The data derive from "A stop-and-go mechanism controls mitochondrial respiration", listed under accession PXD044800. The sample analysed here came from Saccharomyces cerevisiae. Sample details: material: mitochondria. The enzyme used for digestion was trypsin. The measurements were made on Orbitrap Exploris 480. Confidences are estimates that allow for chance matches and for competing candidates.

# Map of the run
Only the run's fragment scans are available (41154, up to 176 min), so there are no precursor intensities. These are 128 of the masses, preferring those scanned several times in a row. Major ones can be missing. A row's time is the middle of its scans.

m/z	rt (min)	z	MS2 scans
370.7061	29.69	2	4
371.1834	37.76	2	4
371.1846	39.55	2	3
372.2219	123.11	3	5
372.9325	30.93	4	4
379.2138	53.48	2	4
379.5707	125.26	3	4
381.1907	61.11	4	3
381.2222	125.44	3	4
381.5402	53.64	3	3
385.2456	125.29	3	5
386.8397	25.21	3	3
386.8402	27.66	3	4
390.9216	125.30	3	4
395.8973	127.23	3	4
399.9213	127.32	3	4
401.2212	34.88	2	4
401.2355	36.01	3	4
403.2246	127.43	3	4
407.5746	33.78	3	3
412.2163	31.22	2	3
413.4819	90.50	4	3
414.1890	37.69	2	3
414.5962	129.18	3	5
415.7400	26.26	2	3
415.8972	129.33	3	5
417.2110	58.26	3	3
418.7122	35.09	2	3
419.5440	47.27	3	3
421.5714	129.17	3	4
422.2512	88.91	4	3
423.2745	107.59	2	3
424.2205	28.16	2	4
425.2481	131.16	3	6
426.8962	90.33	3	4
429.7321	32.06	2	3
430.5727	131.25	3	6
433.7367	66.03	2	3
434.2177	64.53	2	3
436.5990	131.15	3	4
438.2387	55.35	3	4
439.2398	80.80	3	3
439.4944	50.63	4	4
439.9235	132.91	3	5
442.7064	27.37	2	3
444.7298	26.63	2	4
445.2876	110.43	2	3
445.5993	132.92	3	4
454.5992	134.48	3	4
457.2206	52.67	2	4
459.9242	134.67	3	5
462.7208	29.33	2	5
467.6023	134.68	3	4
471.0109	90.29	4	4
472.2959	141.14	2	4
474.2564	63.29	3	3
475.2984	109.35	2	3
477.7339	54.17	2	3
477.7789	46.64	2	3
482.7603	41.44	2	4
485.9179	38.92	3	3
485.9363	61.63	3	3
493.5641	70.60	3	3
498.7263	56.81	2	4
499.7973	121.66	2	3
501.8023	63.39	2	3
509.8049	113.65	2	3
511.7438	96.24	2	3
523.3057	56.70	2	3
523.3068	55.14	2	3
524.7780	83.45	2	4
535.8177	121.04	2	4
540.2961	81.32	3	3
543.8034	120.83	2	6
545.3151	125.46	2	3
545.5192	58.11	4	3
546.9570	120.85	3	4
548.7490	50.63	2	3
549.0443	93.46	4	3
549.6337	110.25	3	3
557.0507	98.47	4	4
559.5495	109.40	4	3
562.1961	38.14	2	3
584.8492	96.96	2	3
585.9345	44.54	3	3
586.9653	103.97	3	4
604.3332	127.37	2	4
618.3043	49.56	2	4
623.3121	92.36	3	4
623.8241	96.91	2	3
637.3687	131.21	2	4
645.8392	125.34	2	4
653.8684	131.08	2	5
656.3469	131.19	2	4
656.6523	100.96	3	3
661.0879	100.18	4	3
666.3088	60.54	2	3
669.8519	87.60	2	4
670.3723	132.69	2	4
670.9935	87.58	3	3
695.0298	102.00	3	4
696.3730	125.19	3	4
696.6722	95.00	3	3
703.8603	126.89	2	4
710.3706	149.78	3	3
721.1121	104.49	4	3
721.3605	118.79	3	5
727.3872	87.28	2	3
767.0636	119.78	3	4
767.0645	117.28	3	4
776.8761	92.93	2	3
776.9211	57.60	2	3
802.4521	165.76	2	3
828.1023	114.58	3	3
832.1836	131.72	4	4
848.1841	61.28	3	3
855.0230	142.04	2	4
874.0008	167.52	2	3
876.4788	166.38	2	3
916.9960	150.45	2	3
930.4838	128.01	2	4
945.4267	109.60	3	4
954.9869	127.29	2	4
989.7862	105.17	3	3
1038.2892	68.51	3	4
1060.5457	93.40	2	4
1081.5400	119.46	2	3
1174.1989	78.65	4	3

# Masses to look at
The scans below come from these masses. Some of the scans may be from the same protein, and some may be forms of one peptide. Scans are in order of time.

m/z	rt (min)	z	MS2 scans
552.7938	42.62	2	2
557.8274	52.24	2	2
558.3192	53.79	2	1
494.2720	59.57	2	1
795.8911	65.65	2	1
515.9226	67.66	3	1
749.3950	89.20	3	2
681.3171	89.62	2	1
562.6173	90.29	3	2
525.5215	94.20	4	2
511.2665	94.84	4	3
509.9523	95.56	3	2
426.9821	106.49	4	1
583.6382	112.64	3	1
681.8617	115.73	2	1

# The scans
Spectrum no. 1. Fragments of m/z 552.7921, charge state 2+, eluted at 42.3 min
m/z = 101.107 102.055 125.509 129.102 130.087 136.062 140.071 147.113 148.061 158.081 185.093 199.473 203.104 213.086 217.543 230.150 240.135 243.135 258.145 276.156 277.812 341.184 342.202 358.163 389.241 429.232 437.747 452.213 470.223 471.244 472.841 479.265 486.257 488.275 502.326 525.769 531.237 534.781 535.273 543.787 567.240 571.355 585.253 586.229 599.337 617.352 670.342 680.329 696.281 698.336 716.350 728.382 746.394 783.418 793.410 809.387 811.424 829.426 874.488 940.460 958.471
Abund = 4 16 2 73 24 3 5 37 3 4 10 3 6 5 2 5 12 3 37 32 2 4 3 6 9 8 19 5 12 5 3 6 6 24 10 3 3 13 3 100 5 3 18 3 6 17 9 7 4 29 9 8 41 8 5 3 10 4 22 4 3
ID: ETKEDLIEK (confidence 99%)
From: D-lactate dehydrogenase [cytochrome] 1, mitochondrial (DLD1, P32891)
Assigned peaks: {"Imm-K": 101.107, "a1": 102.055, "y1-18": 129.102, "y1-17": 130.087, "y1": 147.113, "a2": 203.104, "b2-18": 213.086, "int. TK": 230.150, "int. IE": 243.135, "y2-18": 258.145, "y2": 276.156, "b3-18": 341.184, "int. DLI": 342.202, "int. EDL": 358.163, "y3": 389.241, "y7-17^2": 429.232, "y7^2": 437.747, "b4-18": 470.223, "int. EDLI": 471.244, "y8-18^2": 479.265, "int. KEDL": 486.257, "y8^2": 488.275, "y4": 502.326, "precursor-18^2": 543.787, "b5-18": 585.253, "b5-17": 586.229, "y5-18": 599.337, "y5": 617.352, "b6-18": 698.336, "b6": 716.350, "y6-18": 728.382, "y6": 746.394, "b7-18": 811.424, "b7": 829.426, "y7": 874.488, "b8-18": 940.460, "b8": 958.471}

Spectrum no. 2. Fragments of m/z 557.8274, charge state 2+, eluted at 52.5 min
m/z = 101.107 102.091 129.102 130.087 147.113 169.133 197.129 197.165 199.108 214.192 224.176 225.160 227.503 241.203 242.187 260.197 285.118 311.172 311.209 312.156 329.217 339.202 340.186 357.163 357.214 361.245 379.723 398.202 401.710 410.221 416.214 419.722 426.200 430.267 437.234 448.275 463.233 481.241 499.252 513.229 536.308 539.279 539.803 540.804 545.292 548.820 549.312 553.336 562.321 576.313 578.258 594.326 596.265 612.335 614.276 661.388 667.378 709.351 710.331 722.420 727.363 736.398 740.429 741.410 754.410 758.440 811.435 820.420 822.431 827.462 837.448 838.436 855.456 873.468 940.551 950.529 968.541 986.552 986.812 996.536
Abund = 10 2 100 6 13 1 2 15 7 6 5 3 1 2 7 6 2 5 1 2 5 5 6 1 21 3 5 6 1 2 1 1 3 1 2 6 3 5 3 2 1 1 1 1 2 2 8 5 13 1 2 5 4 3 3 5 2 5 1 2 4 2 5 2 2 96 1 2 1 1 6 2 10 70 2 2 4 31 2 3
ID: KIDPVNSTLK (confidence 99%)
From: D-lactate dehydrogenase [cytochrome] 1, mitochondrial (DLD1, P32891)
Assigned peaks: {"a1": 101.107, "y1-18": 129.102, "y1-17": 130.087, "y1": 147.113, "int. PV-28": 169.133, "int. PV": 197.129, "a2": 214.192, "b2-18": 224.176, "b2-17": 225.160, "b2": 242.187, "y2": 260.197, "int. PVN": 311.172, "int. DPV": 312.156, "a3": 329.217, "b3-18": 339.202, "b3-17": 340.186, "b3": 357.214, "y3": 361.245, "y7^2": 379.723, "int. PVNS": 398.202, "int. NSTL": 416.214, "b8-17^2": 419.722, "int. DPVN": 426.200, "y4-18": 430.267, "y8^2": 437.234, "y4": 448.275, "int. PVNST": 499.252, "b5-17": 536.308, "y5-17": 545.292, "precursor-18^2": 548.820, "precursor-17^2": 549.312, "b5": 553.336, "y5": 562.321, "int. PVNSTL": 612.335, "y6": 661.388, "b6": 667.378, "b7-18": 736.398, "y7-18": 740.429, "y7-17": 741.410, "b7": 754.410, "y7": 758.440, "a8": 827.462, "b8-18": 837.448, "b8-17": 838.436, "b8": 855.456, "y8": 873.468, "a9": 940.551, "b9-18": 950.529, "b9": 968.541, "y9": 986.552}

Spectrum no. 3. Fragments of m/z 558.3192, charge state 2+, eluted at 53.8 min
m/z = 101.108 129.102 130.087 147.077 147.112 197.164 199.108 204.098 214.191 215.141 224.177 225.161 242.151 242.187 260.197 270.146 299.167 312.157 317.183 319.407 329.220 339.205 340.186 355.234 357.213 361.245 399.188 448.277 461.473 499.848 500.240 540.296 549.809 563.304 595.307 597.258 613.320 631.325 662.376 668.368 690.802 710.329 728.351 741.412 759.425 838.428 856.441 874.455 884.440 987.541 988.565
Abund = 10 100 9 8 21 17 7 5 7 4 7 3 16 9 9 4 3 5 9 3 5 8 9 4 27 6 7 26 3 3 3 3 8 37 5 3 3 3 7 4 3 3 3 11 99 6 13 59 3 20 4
Against scan 2, the neutral mass is about 0.98 Da heavier. The peaks in common include that scan's b2, b3, y1, y2, y3 and y4. Moved by the same mass: scan 2's b6 to 668.368, b8 to 856.441, y5 to 563.304, y6 to 662.376, y7 to 759.425.
ID: KIDPVN[+0.9840]STLK (confidence 99%)
From: D-lactate dehydrogenase [cytochrome] 1, mitochondrial (DLD1, P32891)
Assigned peaks: {"a1": 101.108, "y1-18": 129.102, "y1-17": 130.087, "y1": 147.112, "a2": 214.191, "int. TL": 215.141, "b2-18": 224.177, "b2-17": 225.161, "b2": 242.187, "y2": 260.197, "int. DPV": 312.157, "a3": 329.220, "b3-18": 339.205, "b3-17": 340.186, "b3": 357.213, "y3": 361.245, "int. PVN[+0.9840]S": 399.188, "y4": 448.277, "precursor-17^2": 549.809, "y5": 563.304, "int. PVN[+0.9840]STL": 613.320, "y6": 662.376, "b6": 668.368, "y7-18": 741.412, "y7": 759.425, "b8-18": 838.428, "b8": 856.441, "y8": 874.455, "y9": 987.541}

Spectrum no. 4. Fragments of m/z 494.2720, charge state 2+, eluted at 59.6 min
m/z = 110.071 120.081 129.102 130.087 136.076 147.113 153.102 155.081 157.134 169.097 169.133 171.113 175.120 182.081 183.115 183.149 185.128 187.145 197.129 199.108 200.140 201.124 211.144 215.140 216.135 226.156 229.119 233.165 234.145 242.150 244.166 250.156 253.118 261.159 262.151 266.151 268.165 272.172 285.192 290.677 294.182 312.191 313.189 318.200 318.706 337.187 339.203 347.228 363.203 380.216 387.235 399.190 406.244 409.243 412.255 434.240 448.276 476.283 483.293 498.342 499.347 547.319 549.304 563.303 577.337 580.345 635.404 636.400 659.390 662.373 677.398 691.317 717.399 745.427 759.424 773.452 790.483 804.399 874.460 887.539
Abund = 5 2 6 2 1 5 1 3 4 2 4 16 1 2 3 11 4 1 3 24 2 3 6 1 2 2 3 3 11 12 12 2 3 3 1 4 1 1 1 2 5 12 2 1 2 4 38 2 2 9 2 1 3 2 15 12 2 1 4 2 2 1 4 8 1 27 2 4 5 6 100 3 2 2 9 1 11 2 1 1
Relative to scan 3, the neutral mass is about 128.09 Da lighter. Shared peaks include that scan's y1, y4, y5, y6, y7 and y8. Shifted by that mass: scan 3's b3 to 229.119 (b2 here).
ID: IDPVN[+0.9840]STLK (confidence 90%)
From: D-lactate dehydrogenase [cytochrome] 1, mitochondrial (DLD1, P32891)
Assigned peaks: {"y1-18": 129.102, "y1-17": 130.087, "y1": 147.113, "a2": 201.124, "b2": 229.119, "y7^2": 380.216, "y4": 448.276, "y5": 563.303, "y6": 662.373, "y7": 759.424, "y8": 874.460}

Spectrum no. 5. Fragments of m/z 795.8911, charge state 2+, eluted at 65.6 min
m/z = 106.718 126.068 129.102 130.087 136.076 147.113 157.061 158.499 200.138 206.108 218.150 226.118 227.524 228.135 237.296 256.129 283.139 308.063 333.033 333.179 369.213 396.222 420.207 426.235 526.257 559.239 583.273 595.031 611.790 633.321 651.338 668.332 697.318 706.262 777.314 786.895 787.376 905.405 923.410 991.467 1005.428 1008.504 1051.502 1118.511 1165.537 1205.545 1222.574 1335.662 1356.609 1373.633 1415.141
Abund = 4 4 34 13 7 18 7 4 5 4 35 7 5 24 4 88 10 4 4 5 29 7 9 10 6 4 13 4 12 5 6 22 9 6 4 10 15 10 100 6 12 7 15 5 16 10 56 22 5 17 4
ID: [+27.9949]-QVLGNKPENYSDAK (confidence 90%)
From: D-lactate dehydrogenase [cytochrome] 1, mitochondrial (DLD1, P32891)
Assigned peaks: {"y1-18": 129.102, "y1-17": 130.087, "Imm-Y": 136.076, "y1": 147.113, "b1": 157.061, "y2-18": 200.138, "y2": 218.150, "a2": 228.135, "b2": 256.129, "y3": 333.179, "b3": 369.213, "y4": 420.207, "b4": 426.235, "y9^2": 526.257, "y5": 583.273, "y11^2": 611.790, "b6-17": 651.338, "y12^2": 668.332, "y6": 697.318, "precursor-18^2": 786.895, "precursor-17^2": 787.376, "y8-18": 905.405, "y8": 923.410, "b9": 1008.504, "y9": 1051.502, "y10": 1165.537, "y11-17": 1205.545, "y11": 1222.574, "y12": 1335.662, "b12-17": 1356.609, "b12": 1373.633}

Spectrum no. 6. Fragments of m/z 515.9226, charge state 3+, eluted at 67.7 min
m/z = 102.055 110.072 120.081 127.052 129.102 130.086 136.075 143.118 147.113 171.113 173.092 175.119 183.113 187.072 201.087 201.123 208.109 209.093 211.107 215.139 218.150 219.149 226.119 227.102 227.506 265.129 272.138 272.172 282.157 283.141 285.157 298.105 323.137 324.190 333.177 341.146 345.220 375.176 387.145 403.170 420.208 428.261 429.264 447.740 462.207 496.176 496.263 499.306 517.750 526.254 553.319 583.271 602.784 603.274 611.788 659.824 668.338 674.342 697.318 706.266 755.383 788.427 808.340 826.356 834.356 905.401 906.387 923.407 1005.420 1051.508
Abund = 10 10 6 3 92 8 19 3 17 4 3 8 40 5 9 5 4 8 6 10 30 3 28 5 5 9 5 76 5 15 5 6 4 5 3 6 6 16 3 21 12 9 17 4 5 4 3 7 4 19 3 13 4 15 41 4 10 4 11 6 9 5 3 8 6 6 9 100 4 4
Relative to scan 5, this peptide measures about 45.02 Da lighter. Recurring here: scan 5's y3, y4, y5, y6, y8, y9, y9^2 and y11^2. Shifted by that mass: that scan's b2 to 211.107, b3 to 324.190.
ID: [-17.0265]-QVLGNKPENYSDAK (confidence 99%)
From: D-lactate dehydrogenase [cytochrome] 1, mitochondrial (DLD1, P32891)
Assigned peaks: {"Imm-E": 102.055, "y1-18": 129.102, "y1-17": 130.086, "Imm-Y": 136.075, "int. LG-28": 143.118, "y1": 147.113, "int. LG": 171.113, "a2": 183.113, "int. DA": 187.072, "y2-17": 201.123, "int. PE-18": 209.093, "b2": 211.107, "y2": 218.150, "int. PE": 227.102, "int. LGN": 285.157, "int. PEN-18": 323.137, "b3": 324.190, "y3": 333.177, "int. PEN": 341.146, "y4": 420.208, "y8^2": 462.207, "y9^2": 526.254, "y5": 583.271, "y11-18^2": 602.784, "y11-17^2": 603.274, "y11^2": 611.788, "y6": 697.318, "int. PENYSD": 706.266, "y7-18": 808.340, "y7": 826.356, "y8-18": 905.401, "y8-17": 906.387, "y8": 923.407, "y9": 1051.508}

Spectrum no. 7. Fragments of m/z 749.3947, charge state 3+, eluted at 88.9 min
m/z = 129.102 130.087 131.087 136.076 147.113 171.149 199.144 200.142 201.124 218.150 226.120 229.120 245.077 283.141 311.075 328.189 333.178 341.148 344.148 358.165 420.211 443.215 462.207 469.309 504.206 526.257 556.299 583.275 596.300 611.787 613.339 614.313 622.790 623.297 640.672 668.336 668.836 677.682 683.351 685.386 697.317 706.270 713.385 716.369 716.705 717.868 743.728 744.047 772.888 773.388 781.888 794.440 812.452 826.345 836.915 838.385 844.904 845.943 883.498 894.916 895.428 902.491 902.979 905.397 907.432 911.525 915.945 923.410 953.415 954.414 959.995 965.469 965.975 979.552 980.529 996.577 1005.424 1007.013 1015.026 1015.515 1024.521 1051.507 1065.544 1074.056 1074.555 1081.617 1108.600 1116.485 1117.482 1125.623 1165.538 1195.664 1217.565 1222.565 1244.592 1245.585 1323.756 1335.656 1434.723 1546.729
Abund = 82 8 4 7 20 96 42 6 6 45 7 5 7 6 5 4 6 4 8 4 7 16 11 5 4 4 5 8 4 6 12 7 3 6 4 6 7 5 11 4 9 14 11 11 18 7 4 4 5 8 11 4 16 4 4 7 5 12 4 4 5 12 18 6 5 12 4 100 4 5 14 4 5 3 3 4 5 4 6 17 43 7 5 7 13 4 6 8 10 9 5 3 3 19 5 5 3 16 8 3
Against scan 5, the neutral mass is about 655.39 Da heavier. Shared peaks include scan 5's y8, y9, y9^2, y10, y11, y11^2, y12 and y12^2. Shifted by that mass: scan 5's b1 to 812.452 (b7 here), b2 to 911.525 (b8 here), b4 to 1081.617 (b10 here).
ID: VVEDLKQVLGNKPENYSDAK (confidence 99%)
From: D-lactate dehydrogenase [cytochrome] 1, mitochondrial (DLD1, P32891)
Assigned peaks: {"y1-18": 129.102, "y1-17": 130.087, "Imm-Y": 136.076, "y1": 147.113, "a2": 171.149, "b2": 199.144, "y2-17": 201.124, "y2": 218.150, "int. VE": 229.120, "int. ED": 245.077, "b3": 328.189, "y3": 333.178, "int. PEN": 341.148, "int. VED": 344.148, "y4": 420.211, "b4": 443.215, "y8^2": 462.207, "int. PENY": 504.206, "y9^2": 526.257, "b5": 556.299, "y5": 583.275, "y11^2": 611.787, "y12^2": 668.336, "y12^2 M+1": 668.836, "y18^3": 683.351, "y6": 697.317, "int. PENYSD": 706.270, "y19^3": 716.369, "y19^3 M+1": 716.705, "y13^2": 717.868, "precursor-17^3": 743.728, "y14-18^2": 772.888, "y14-17^2": 773.388, "y14^2": 781.888, "b7-18": 794.440, "b7": 812.452, "y7": 826.345, "y15^2": 845.943, "y16^2": 902.491, "y8-18": 905.397, "b8": 911.525, "y8": 923.410, "y17^2": 959.995, "b18^2": 1015.026, "y18-18^2": 1015.515, "y18^2": 1024.521, "y9": 1051.507, "y19-17^2": 1065.544, "y19^2": 1074.056, "y19^2 M+1": 1074.555, "b10": 1081.617, "y10": 1165.538, "b11": 1195.664, "y11": 1222.565, "b12": 1323.756, "y12": 1335.656, "y13": 1434.723}

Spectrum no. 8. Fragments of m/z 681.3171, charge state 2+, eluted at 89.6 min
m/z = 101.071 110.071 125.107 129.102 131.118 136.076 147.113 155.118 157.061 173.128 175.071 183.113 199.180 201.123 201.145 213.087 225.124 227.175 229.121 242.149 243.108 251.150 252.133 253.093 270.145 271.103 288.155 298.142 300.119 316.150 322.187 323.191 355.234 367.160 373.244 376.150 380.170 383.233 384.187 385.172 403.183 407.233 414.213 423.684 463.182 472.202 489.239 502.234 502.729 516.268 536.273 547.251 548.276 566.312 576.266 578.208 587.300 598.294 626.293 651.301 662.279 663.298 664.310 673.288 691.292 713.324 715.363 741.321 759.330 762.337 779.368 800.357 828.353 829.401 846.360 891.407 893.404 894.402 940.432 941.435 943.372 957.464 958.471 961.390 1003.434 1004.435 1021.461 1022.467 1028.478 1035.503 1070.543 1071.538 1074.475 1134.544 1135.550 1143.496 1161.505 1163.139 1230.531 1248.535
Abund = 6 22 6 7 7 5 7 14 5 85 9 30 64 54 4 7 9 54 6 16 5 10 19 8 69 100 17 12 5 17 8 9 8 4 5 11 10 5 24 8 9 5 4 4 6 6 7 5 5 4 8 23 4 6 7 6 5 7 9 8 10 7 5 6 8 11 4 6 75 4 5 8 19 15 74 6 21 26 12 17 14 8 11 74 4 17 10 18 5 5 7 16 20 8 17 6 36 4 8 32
ID: LSSLDSPDYLHD (confidence 99%)
From: D-lactate dehydrogenase [cytochrome] 1, mitochondrial (DLD1, P32891)
Assigned peaks: {"Imm-H": 110.071, "Imm-Y": 136.076, "int. SS-18": 157.061, "a2": 173.128, "int. SS": 175.071, "b2-18": 183.113, "b2": 201.123, "int. PD": 213.087, "int. LH": 251.150, "y2-18": 253.093, "b3-18": 270.145, "y2": 271.103, "b3": 288.155, "int. SLD-18": 298.142, "int. DSP": 300.119, "int. SLD": 316.150, "int. PDY": 376.150, "y6^2": 380.170, "b4-18": 383.233, "y3": 384.187, "int. SSLD": 403.183, "int. YLH": 414.213, "y7^2": 423.684, "int. SPDY": 463.182, "b5": 516.268, "y4": 547.251, "int. PDYLH": 626.293, "y5": 662.279, "y6-18": 741.321, "y6": 759.330, "y7-18": 828.353, "y7": 846.360, "y8-18": 943.372, "y8": 961.390, "y9": 1074.475, "y10-18": 1143.496, "y10": 1161.505, "y11-18": 1230.531, "y11": 1248.535}

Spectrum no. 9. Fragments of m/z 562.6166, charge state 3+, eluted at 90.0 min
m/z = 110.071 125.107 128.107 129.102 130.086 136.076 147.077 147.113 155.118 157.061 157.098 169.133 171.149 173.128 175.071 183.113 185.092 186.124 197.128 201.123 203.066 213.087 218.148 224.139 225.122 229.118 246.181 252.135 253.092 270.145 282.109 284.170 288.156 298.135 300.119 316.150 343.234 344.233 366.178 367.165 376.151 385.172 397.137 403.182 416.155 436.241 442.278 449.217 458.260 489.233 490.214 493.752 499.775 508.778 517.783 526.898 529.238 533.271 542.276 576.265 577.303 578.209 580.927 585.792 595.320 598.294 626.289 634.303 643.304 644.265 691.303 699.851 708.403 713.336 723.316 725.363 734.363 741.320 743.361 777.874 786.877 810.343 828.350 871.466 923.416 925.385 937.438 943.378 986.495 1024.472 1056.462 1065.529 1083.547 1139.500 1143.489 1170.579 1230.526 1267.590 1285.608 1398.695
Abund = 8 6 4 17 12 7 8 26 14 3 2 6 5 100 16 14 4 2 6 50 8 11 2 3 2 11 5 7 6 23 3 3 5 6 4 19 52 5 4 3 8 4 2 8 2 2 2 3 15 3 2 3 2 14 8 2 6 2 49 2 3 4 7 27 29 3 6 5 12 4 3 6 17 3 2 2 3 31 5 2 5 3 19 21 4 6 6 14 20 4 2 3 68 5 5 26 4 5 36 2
Compared with scan 8, this peptide measures about 324.21 Da heavier. The peaks in common include scan 8's b2 and b3. Shifted by that mass: that scan's y2 to 595.320 (y5 here), y3 to 708.403 (y6 here), y4 to 871.466 (y7 here), y5 to 986.495 (y8 here), y6 to 1083.547 (y9 here).
ID: LSSLDSPDYLHDPVK (confidence 99%)
From: D-lactate dehydrogenase [cytochrome] 1, mitochondrial (DLD1, P32891)
Assigned peaks: {"Imm-H": 110.071, "y1-18": 129.102, "y1-17": 130.086, "Imm-Y": 136.076, "int. SS-28": 147.077, "y1": 147.113, "int. SS-18": 157.061, "int. SP-28": 157.098, "int. PV-28": 169.133, "a2": 173.128, "int. SS": 175.071, "b2-18": 183.113, "int. SP": 185.092, "int. PV": 197.128, "b2": 201.123, "int. DS": 203.066, "int. PD": 213.087, "int. LD": 229.118, "y2": 246.181, "int. HD": 253.092, "b3-18": 270.145, "int. DSP-18": 282.109, "b3": 288.156, "int. DSP": 300.119, "int. SLD": 316.150, "y3": 343.234, "int. LHD": 366.178, "int. PDY": 376.151, "int. SSLD": 403.182, "y7^2": 436.241, "int. HDPV": 449.217, "y4": 458.260, "int. PDYL": 489.233, "y8^2": 493.752, "int. DYLH": 529.238, "y9-18^2": 533.271, "y9^2": 542.276, "y5-18": 577.303, "y10^2": 585.792, "y5": 595.320, "int. PDYLH": 626.289, "y11-18^2": 634.303, "y11^2": 643.304, "y12^2": 699.851, "y6": 708.403, "y13-18^2": 734.363, "int. PDYLHD": 741.320, "y13^2": 743.361, "y14-18^2": 777.874, "y14^2": 786.877, "y7": 871.466, "y8": 986.495, "y9-18": 1065.529, "y9": 1083.547, "y10": 1170.579, "y11-18": 1267.590, "y11": 1285.608, "y12": 1398.695}

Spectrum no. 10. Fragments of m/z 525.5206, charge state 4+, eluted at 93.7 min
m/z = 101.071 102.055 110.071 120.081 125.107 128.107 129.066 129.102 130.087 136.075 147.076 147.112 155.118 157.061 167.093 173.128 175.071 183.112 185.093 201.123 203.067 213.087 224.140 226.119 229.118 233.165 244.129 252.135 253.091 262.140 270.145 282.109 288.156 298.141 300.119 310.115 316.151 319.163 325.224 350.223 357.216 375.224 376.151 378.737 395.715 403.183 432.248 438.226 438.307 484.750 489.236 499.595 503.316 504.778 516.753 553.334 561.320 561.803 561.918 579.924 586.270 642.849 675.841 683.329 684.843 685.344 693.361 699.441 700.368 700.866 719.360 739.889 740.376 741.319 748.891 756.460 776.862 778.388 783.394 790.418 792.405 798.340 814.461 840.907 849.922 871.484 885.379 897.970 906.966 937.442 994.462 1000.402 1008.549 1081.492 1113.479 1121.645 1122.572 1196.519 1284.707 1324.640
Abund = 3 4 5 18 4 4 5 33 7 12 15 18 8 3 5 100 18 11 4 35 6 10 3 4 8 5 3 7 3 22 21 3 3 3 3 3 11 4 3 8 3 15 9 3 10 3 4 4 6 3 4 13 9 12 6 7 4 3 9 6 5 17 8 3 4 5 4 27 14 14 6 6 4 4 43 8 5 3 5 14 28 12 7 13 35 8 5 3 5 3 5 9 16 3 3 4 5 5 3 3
Against scan 9, this peptide measures about 413.23 Da heavier. Recurring here: scan 9's b2, b3 and y1. Shifted by that mass, divided by the ion's charge: scan 9's y5 to 1008.549 (y8 here), y6 to 1121.645 (y9 here), y7 to 1284.707 (y10 here), y7^2 to 642.849 (y10^2 here), y8^2 to 700.368 (y11^2 here).
ID: LSSLDSPDYLH[+57.0215]DPVKIDK (confidence 50%); alternatively LSSLDSPDYLHD[+57.0215]PVKIDK (confidence 20%)
From: D-lactate dehydrogenase [cytochrome] 1, mitochondrial (DLD1, P32891), if the peptide is right
Assigned peaks (best match): {"Imm-H": 110.071, "y1-18": 129.102, "y1-17": 130.087, "Imm-Y": 136.075, "int. SS-28": 147.076, "y1": 147.112, "int. SS-18": 157.061, "a2": 173.128, "int. SS": 175.071, "b2-18": 183.112, "int. SP": 185.093, "b2": 201.123, "int. DS": 203.067, "int. PD": 213.087, "int. LD": 229.118, "y2-18": 244.129, "y2": 262.140, "b3-18": 270.145, "int. DSP-18": 282.109, "b3": 288.156, "int. SLD-18": 298.141, "int. DSP": 300.119, "int. H[+57.0215]D": 310.115, "int. SLD": 316.151, "int. PVK": 325.224, "y6^2": 350.223, "y3-18": 357.216, "y3": 375.224, "int. PDY": 376.151, "int. SSLD": 403.183, "int. PVKI": 438.307, "int. PDYL": 489.236, "y12^3": 499.595, "y4": 503.316, "y8^2": 504.778, "int. PVKID": 553.334, "y9^2": 561.320, "y10^2": 642.849, "y6": 699.441, "y11^2": 700.368, "y11^2 M+1": 700.866, "y12-18^2": 739.889, "y12-17^2": 740.376, "y12^2": 748.891, "y13-18^2": 783.394, "y13^2": 792.405, "int. PDYLH[+57.0215]D": 798.340, "y7": 814.461, "y14-18^2": 840.907, "y14^2": 849.922, "y8": 1008.549, "y9": 1121.645, "y10": 1284.707}

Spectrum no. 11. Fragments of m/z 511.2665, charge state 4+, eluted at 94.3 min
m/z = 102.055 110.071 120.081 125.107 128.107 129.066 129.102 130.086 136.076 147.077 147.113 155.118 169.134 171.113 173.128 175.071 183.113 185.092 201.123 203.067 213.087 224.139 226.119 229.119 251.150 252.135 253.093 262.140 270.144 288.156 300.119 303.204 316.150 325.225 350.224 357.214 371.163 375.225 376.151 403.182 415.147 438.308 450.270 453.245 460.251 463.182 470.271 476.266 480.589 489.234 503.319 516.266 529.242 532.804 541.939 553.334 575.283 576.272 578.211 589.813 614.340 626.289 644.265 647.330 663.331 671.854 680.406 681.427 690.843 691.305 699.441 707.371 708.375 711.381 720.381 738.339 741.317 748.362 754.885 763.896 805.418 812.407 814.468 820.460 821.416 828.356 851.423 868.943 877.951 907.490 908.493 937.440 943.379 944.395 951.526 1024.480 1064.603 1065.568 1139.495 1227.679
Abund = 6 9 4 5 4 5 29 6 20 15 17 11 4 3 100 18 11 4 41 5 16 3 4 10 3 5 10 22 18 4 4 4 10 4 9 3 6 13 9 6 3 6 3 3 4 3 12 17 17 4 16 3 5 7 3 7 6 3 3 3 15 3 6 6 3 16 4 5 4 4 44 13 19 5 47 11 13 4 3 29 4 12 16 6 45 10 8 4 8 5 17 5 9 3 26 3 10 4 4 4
Compared with scan 9, this peptide measures about 356.21 Da heavier. Recurring here: scan 9's b2, b3 and y1. Moved by the same mass: that scan's y3 to 699.441 (y6 here), y4 to 814.468 (y7 here), y5 to 951.526 (y8 here), y6 to 1064.603 (y9 here), y7 to 1227.679 (y10 here).
ID: LSSLDSPDYLHDPVKIDK (confidence 99%)
From: D-lactate dehydrogenase [cytochrome] 1, mitochondrial (DLD1, P32891)
Assigned peaks: {"Imm-H": 110.071, "y1-18": 129.102, "y1-17": 130.086, "Imm-Y": 136.076, "int. SS-28": 147.077, "y1": 147.113, "a2": 173.128, "int. SS": 175.071, "b2-18": 183.113, "int. SP": 185.092, "b2": 201.123, "int. DS": 203.067, "int. PD": 213.087, "int. LD": 229.119, "int. LH": 251.150, "int. HD": 253.093, "y2": 262.140, "b3-18": 270.144, "b3": 288.156, "int. DSP": 300.119, "int. SLD": 316.150, "int. PVK": 325.225, "y6^2": 350.224, "y3-18": 357.214, "y3": 375.225, "int. PDY": 376.151, "int. SSLD": 403.182, "int. DSPD": 415.147, "int. PVKI": 438.308, "int. SPDY": 463.182, "y8^2": 476.266, "y12^3": 480.589, "int. PDYL": 489.234, "y4": 503.319, "b5": 516.266, "int. DYLH": 529.242, "y9^2": 532.804, "int. PVKID": 553.334, "y10^2": 614.340, "int. PDYLH": 626.289, "y11^2": 671.854, "y6-18": 681.427, "y6": 699.441, "y12-18^2": 711.381, "y12^2": 720.381, "int. PDYLHD": 741.317, "y13-18^2": 754.885, "y13^2": 763.896, "y14-18^2": 812.407, "y7": 814.468, "y14^2": 821.416, "y15-18^2": 868.943, "y15^2": 877.951, "y8": 951.526, "y9": 1064.603, "y10": 1227.679}

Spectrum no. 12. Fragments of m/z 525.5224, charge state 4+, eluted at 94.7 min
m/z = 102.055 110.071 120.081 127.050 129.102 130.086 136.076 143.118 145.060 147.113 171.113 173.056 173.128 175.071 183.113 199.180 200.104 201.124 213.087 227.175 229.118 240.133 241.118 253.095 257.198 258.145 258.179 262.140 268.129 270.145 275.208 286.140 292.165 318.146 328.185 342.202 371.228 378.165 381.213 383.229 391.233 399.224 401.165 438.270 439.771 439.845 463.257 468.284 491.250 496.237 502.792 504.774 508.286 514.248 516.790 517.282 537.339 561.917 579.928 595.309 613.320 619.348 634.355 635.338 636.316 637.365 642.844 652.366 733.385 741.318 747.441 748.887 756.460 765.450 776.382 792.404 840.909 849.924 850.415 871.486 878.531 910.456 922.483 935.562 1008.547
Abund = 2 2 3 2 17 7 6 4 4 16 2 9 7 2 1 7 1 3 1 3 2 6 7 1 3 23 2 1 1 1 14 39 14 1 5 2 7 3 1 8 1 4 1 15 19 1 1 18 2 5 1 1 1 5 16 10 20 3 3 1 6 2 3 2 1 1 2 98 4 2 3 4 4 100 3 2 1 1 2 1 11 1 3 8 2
ID: LSSLDSPDYLHDPVK[+57.0215]IDK (confidence 35%)
From: D-lactate dehydrogenase [cytochrome] 1, mitochondrial (DLD1, P32891), if the peptide is right
Assigned peaks: {"Imm-H": 110.071, "y1-18": 129.102, "y1-17": 130.086, "Imm-Y": 136.076, "y1": 147.113, "a2": 173.128, "b2-18": 183.113, "b2": 201.124, "y2": 262.140, "b3-18": 270.145, "b4-18": 383.229, "y8^2": 504.774, "b16^3": 613.320, "y10^2": 642.844, "y12^2": 748.887, "y6": 756.460, "y13^2": 792.404, "y14-18^2": 840.909, "y14^2": 849.924, "y7": 871.486, "b16-18^2": 910.456, "y8": 1008.547}

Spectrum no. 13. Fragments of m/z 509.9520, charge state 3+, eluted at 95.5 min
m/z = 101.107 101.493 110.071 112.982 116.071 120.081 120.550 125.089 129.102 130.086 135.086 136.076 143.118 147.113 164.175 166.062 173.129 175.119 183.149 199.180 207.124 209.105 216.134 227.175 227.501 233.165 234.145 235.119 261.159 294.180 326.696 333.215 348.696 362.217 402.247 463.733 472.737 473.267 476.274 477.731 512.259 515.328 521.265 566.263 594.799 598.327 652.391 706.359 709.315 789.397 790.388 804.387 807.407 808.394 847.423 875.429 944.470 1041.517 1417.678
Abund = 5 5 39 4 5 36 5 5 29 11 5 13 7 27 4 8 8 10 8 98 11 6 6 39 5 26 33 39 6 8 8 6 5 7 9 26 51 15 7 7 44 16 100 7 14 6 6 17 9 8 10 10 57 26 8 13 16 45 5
ID: IILFPHTTEE[+14.0157]VSK (confidence 80%); alternatively IILFPHTTE[+14.0157]EVSK (confidence 10%)
From: D-lactate dehydrogenase [cytochrome] 1, mitochondrial (DLD1, P32891)
Assigned peaks (best match): {"Imm-K": 101.107, "Imm-H": 110.071, "Imm-F": 120.081, "y1-18": 129.102, "y1-17": 130.086, "y1": 147.113, "a2": 199.180, "int. PH-28": 207.124, "y2-18": 216.134, "b2": 227.175, "int. LF-28": 233.165, "y2": 234.145, "int. PH": 235.119, "int. LF": 261.159, "y3": 333.215, "y8-18^2": 463.733, "y8^2": 472.737, "y4": 476.274, "y9-18^2": 512.259, "y9^2": 521.265, "y10^2": 594.799, "b10^2": 598.327, "y6": 706.359, "int. PHTTEE[+14.0157]": 709.315, "y7-18": 789.397, "y7-17": 790.388, "y7": 807.407, "y8": 944.470, "y9": 1041.517}

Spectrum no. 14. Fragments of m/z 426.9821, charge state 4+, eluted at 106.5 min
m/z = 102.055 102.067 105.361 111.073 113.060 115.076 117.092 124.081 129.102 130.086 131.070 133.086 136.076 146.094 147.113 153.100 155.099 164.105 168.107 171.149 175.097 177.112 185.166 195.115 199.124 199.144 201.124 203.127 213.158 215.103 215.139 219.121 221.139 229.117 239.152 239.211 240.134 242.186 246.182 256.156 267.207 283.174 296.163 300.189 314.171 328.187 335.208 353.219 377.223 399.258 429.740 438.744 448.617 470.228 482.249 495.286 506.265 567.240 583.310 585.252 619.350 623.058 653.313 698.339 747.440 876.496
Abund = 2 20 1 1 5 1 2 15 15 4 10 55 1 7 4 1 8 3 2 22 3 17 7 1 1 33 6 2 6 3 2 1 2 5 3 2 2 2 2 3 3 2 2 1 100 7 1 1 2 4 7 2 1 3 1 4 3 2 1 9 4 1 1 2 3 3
ID: ETKEDLIEKLEMVK (confidence 90%)
From: D-lactate dehydrogenase [cytochrome] 1, mitochondrial (DLD1, P32891)
Assigned peaks: {"a1": 102.055, "y1-18": 129.102, "y1-17": 130.086, "y1": 147.113, "y2": 246.182, "y3": 377.223, "y7-18^2": 429.740, "y7^2": 438.744, "b4-18": 470.228, "y8^2": 495.286, "y4": 506.265, "b5-18": 585.252, "y5": 619.350, "b6-18": 698.339, "y6": 747.440, "y7": 876.496}

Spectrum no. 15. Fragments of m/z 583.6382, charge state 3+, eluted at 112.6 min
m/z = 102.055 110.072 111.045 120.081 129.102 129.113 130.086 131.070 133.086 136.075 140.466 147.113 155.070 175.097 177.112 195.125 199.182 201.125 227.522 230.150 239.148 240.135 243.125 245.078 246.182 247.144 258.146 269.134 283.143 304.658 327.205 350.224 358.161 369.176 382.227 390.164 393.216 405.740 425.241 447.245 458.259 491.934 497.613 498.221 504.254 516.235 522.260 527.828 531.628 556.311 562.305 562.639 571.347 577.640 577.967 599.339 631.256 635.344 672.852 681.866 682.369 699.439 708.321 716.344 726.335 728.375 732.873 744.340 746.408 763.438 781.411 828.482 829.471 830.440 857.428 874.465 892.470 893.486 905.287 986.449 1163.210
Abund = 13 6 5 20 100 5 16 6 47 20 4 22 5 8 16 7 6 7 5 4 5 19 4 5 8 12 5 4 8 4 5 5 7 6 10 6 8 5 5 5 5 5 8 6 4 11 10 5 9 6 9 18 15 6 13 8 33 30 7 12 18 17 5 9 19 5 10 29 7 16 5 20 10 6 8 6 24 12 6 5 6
ID: [+27.9949]-ETKEDLIEKLEM[+15.9949]VK (confidence 80%); alternatively ET[+27.9949]KEDLIEKLEM[+15.9949]VK (confidence 5%)
From: D-lactate dehydrogenase [cytochrome] 1, mitochondrial (DLD1, P32891)
Assigned peaks (best match): {"Imm-E": 102.055, "y1-18": 129.102, "y1-17": 130.086, "y1": 147.113, "y2": 246.182, "y6-64^2": 350.224, "int. EDL": 358.161, "b3-18": 369.176, "y6^2": 382.227, "y3": 393.216, "y4-64": 458.259, "y12^3": 497.613, "b4-18": 498.221, "y4-18": 504.254, "b4": 516.235, "y4": 522.260, "precursor-64^3": 562.305, "y5-64": 571.347, "precursor-18^3": 577.640, "precursor-17^3": 577.967, "b5": 631.256, "y5": 635.344, "y11-18^2": 672.852, "y11^2": 681.866, "y11^2 M+1": 682.369, "y6-64": 699.439, "a6": 716.344, "b6-18": 726.335, "b6": 744.340, "y6-17": 746.408, "y6": 763.438, "y7-64": 828.482, "b7": 857.428, "y7-18": 874.465, "y7": 892.470, "b8": 986.449}

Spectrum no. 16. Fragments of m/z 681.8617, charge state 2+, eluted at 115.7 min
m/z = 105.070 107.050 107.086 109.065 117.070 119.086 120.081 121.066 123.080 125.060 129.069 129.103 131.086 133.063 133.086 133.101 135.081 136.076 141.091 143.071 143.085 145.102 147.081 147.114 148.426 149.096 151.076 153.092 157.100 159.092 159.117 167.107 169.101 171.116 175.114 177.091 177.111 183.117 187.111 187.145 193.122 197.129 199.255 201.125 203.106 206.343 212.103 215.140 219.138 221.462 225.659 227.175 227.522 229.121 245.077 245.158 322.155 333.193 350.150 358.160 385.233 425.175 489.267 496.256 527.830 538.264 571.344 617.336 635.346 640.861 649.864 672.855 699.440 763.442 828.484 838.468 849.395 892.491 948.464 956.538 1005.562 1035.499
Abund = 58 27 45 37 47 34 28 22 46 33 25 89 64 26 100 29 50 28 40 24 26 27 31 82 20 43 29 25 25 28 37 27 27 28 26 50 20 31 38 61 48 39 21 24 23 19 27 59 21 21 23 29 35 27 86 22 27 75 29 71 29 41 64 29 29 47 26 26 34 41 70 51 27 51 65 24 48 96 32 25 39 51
ID: EDLIEKLEM[+15.9949]VK (confidence 99%)
From: D-lactate dehydrogenase [cytochrome] 1, mitochondrial (DLD1, P32891)
Assigned peaks: {"y1-18": 129.103, "y1": 147.114, "b2": 245.077, "b3": 358.160, "y5-64": 571.344, "y10^2": 617.336, "y5": 635.346, "precursor-64^2": 649.864, "precursor-18^2": 672.855, "y6-64": 699.440, "y6": 763.442, "y7-64": 828.484, "y7": 892.491, "y8": 1005.562}

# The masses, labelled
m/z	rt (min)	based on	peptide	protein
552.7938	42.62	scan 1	ETKEDLIEK	DLD1
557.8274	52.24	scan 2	KIDPVNSTLK	DLD1
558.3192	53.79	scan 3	KIDPVN[+0.9840]STLK	DLD1
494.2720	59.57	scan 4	IDPVN[+0.9840]STLK	DLD1
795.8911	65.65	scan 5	[+27.9949]-QVLGNKPENYSDAK	DLD1
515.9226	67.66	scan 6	[-17.0265]-QVLGNKPENYSDAK	DLD1
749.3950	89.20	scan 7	VVEDLKQVLGNKPENYSDAK	DLD1
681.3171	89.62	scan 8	LSSLDSPDYLHD	DLD1
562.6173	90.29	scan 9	LSSLDSPDYLHDPVK	DLD1
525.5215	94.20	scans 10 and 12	LSSLDSPDYLH[+57.0215]DPVKIDK (uncertain)	DLD1, if the peptide is right
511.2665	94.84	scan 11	LSSLDSPDYLHDPVKIDK	DLD1
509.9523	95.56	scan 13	IILFPHTTEE[+14.0157]VSK (site uncertain)	DLD1
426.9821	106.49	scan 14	ETKEDLIEKLEMVK	DLD1
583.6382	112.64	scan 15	[+27.9949]-ETKEDLIEKLEM[+15.9949]VK (site uncertain)	DLD1
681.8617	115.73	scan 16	EDLIEKLEM[+15.9949]VK	DLD1

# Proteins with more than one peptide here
- Scans 1, 2, 3, 4, 5, 6, 7, 8, 9, 11, 13, 14, 15 and 16: 11 peptides of D-lactate dehydrogenase [cytochrome] 1, mitochondrial (DLD1, P32891). These scans cover residues 68-129 and 153-165 of its 587 residues. Scans 10 and 12 may belong here too.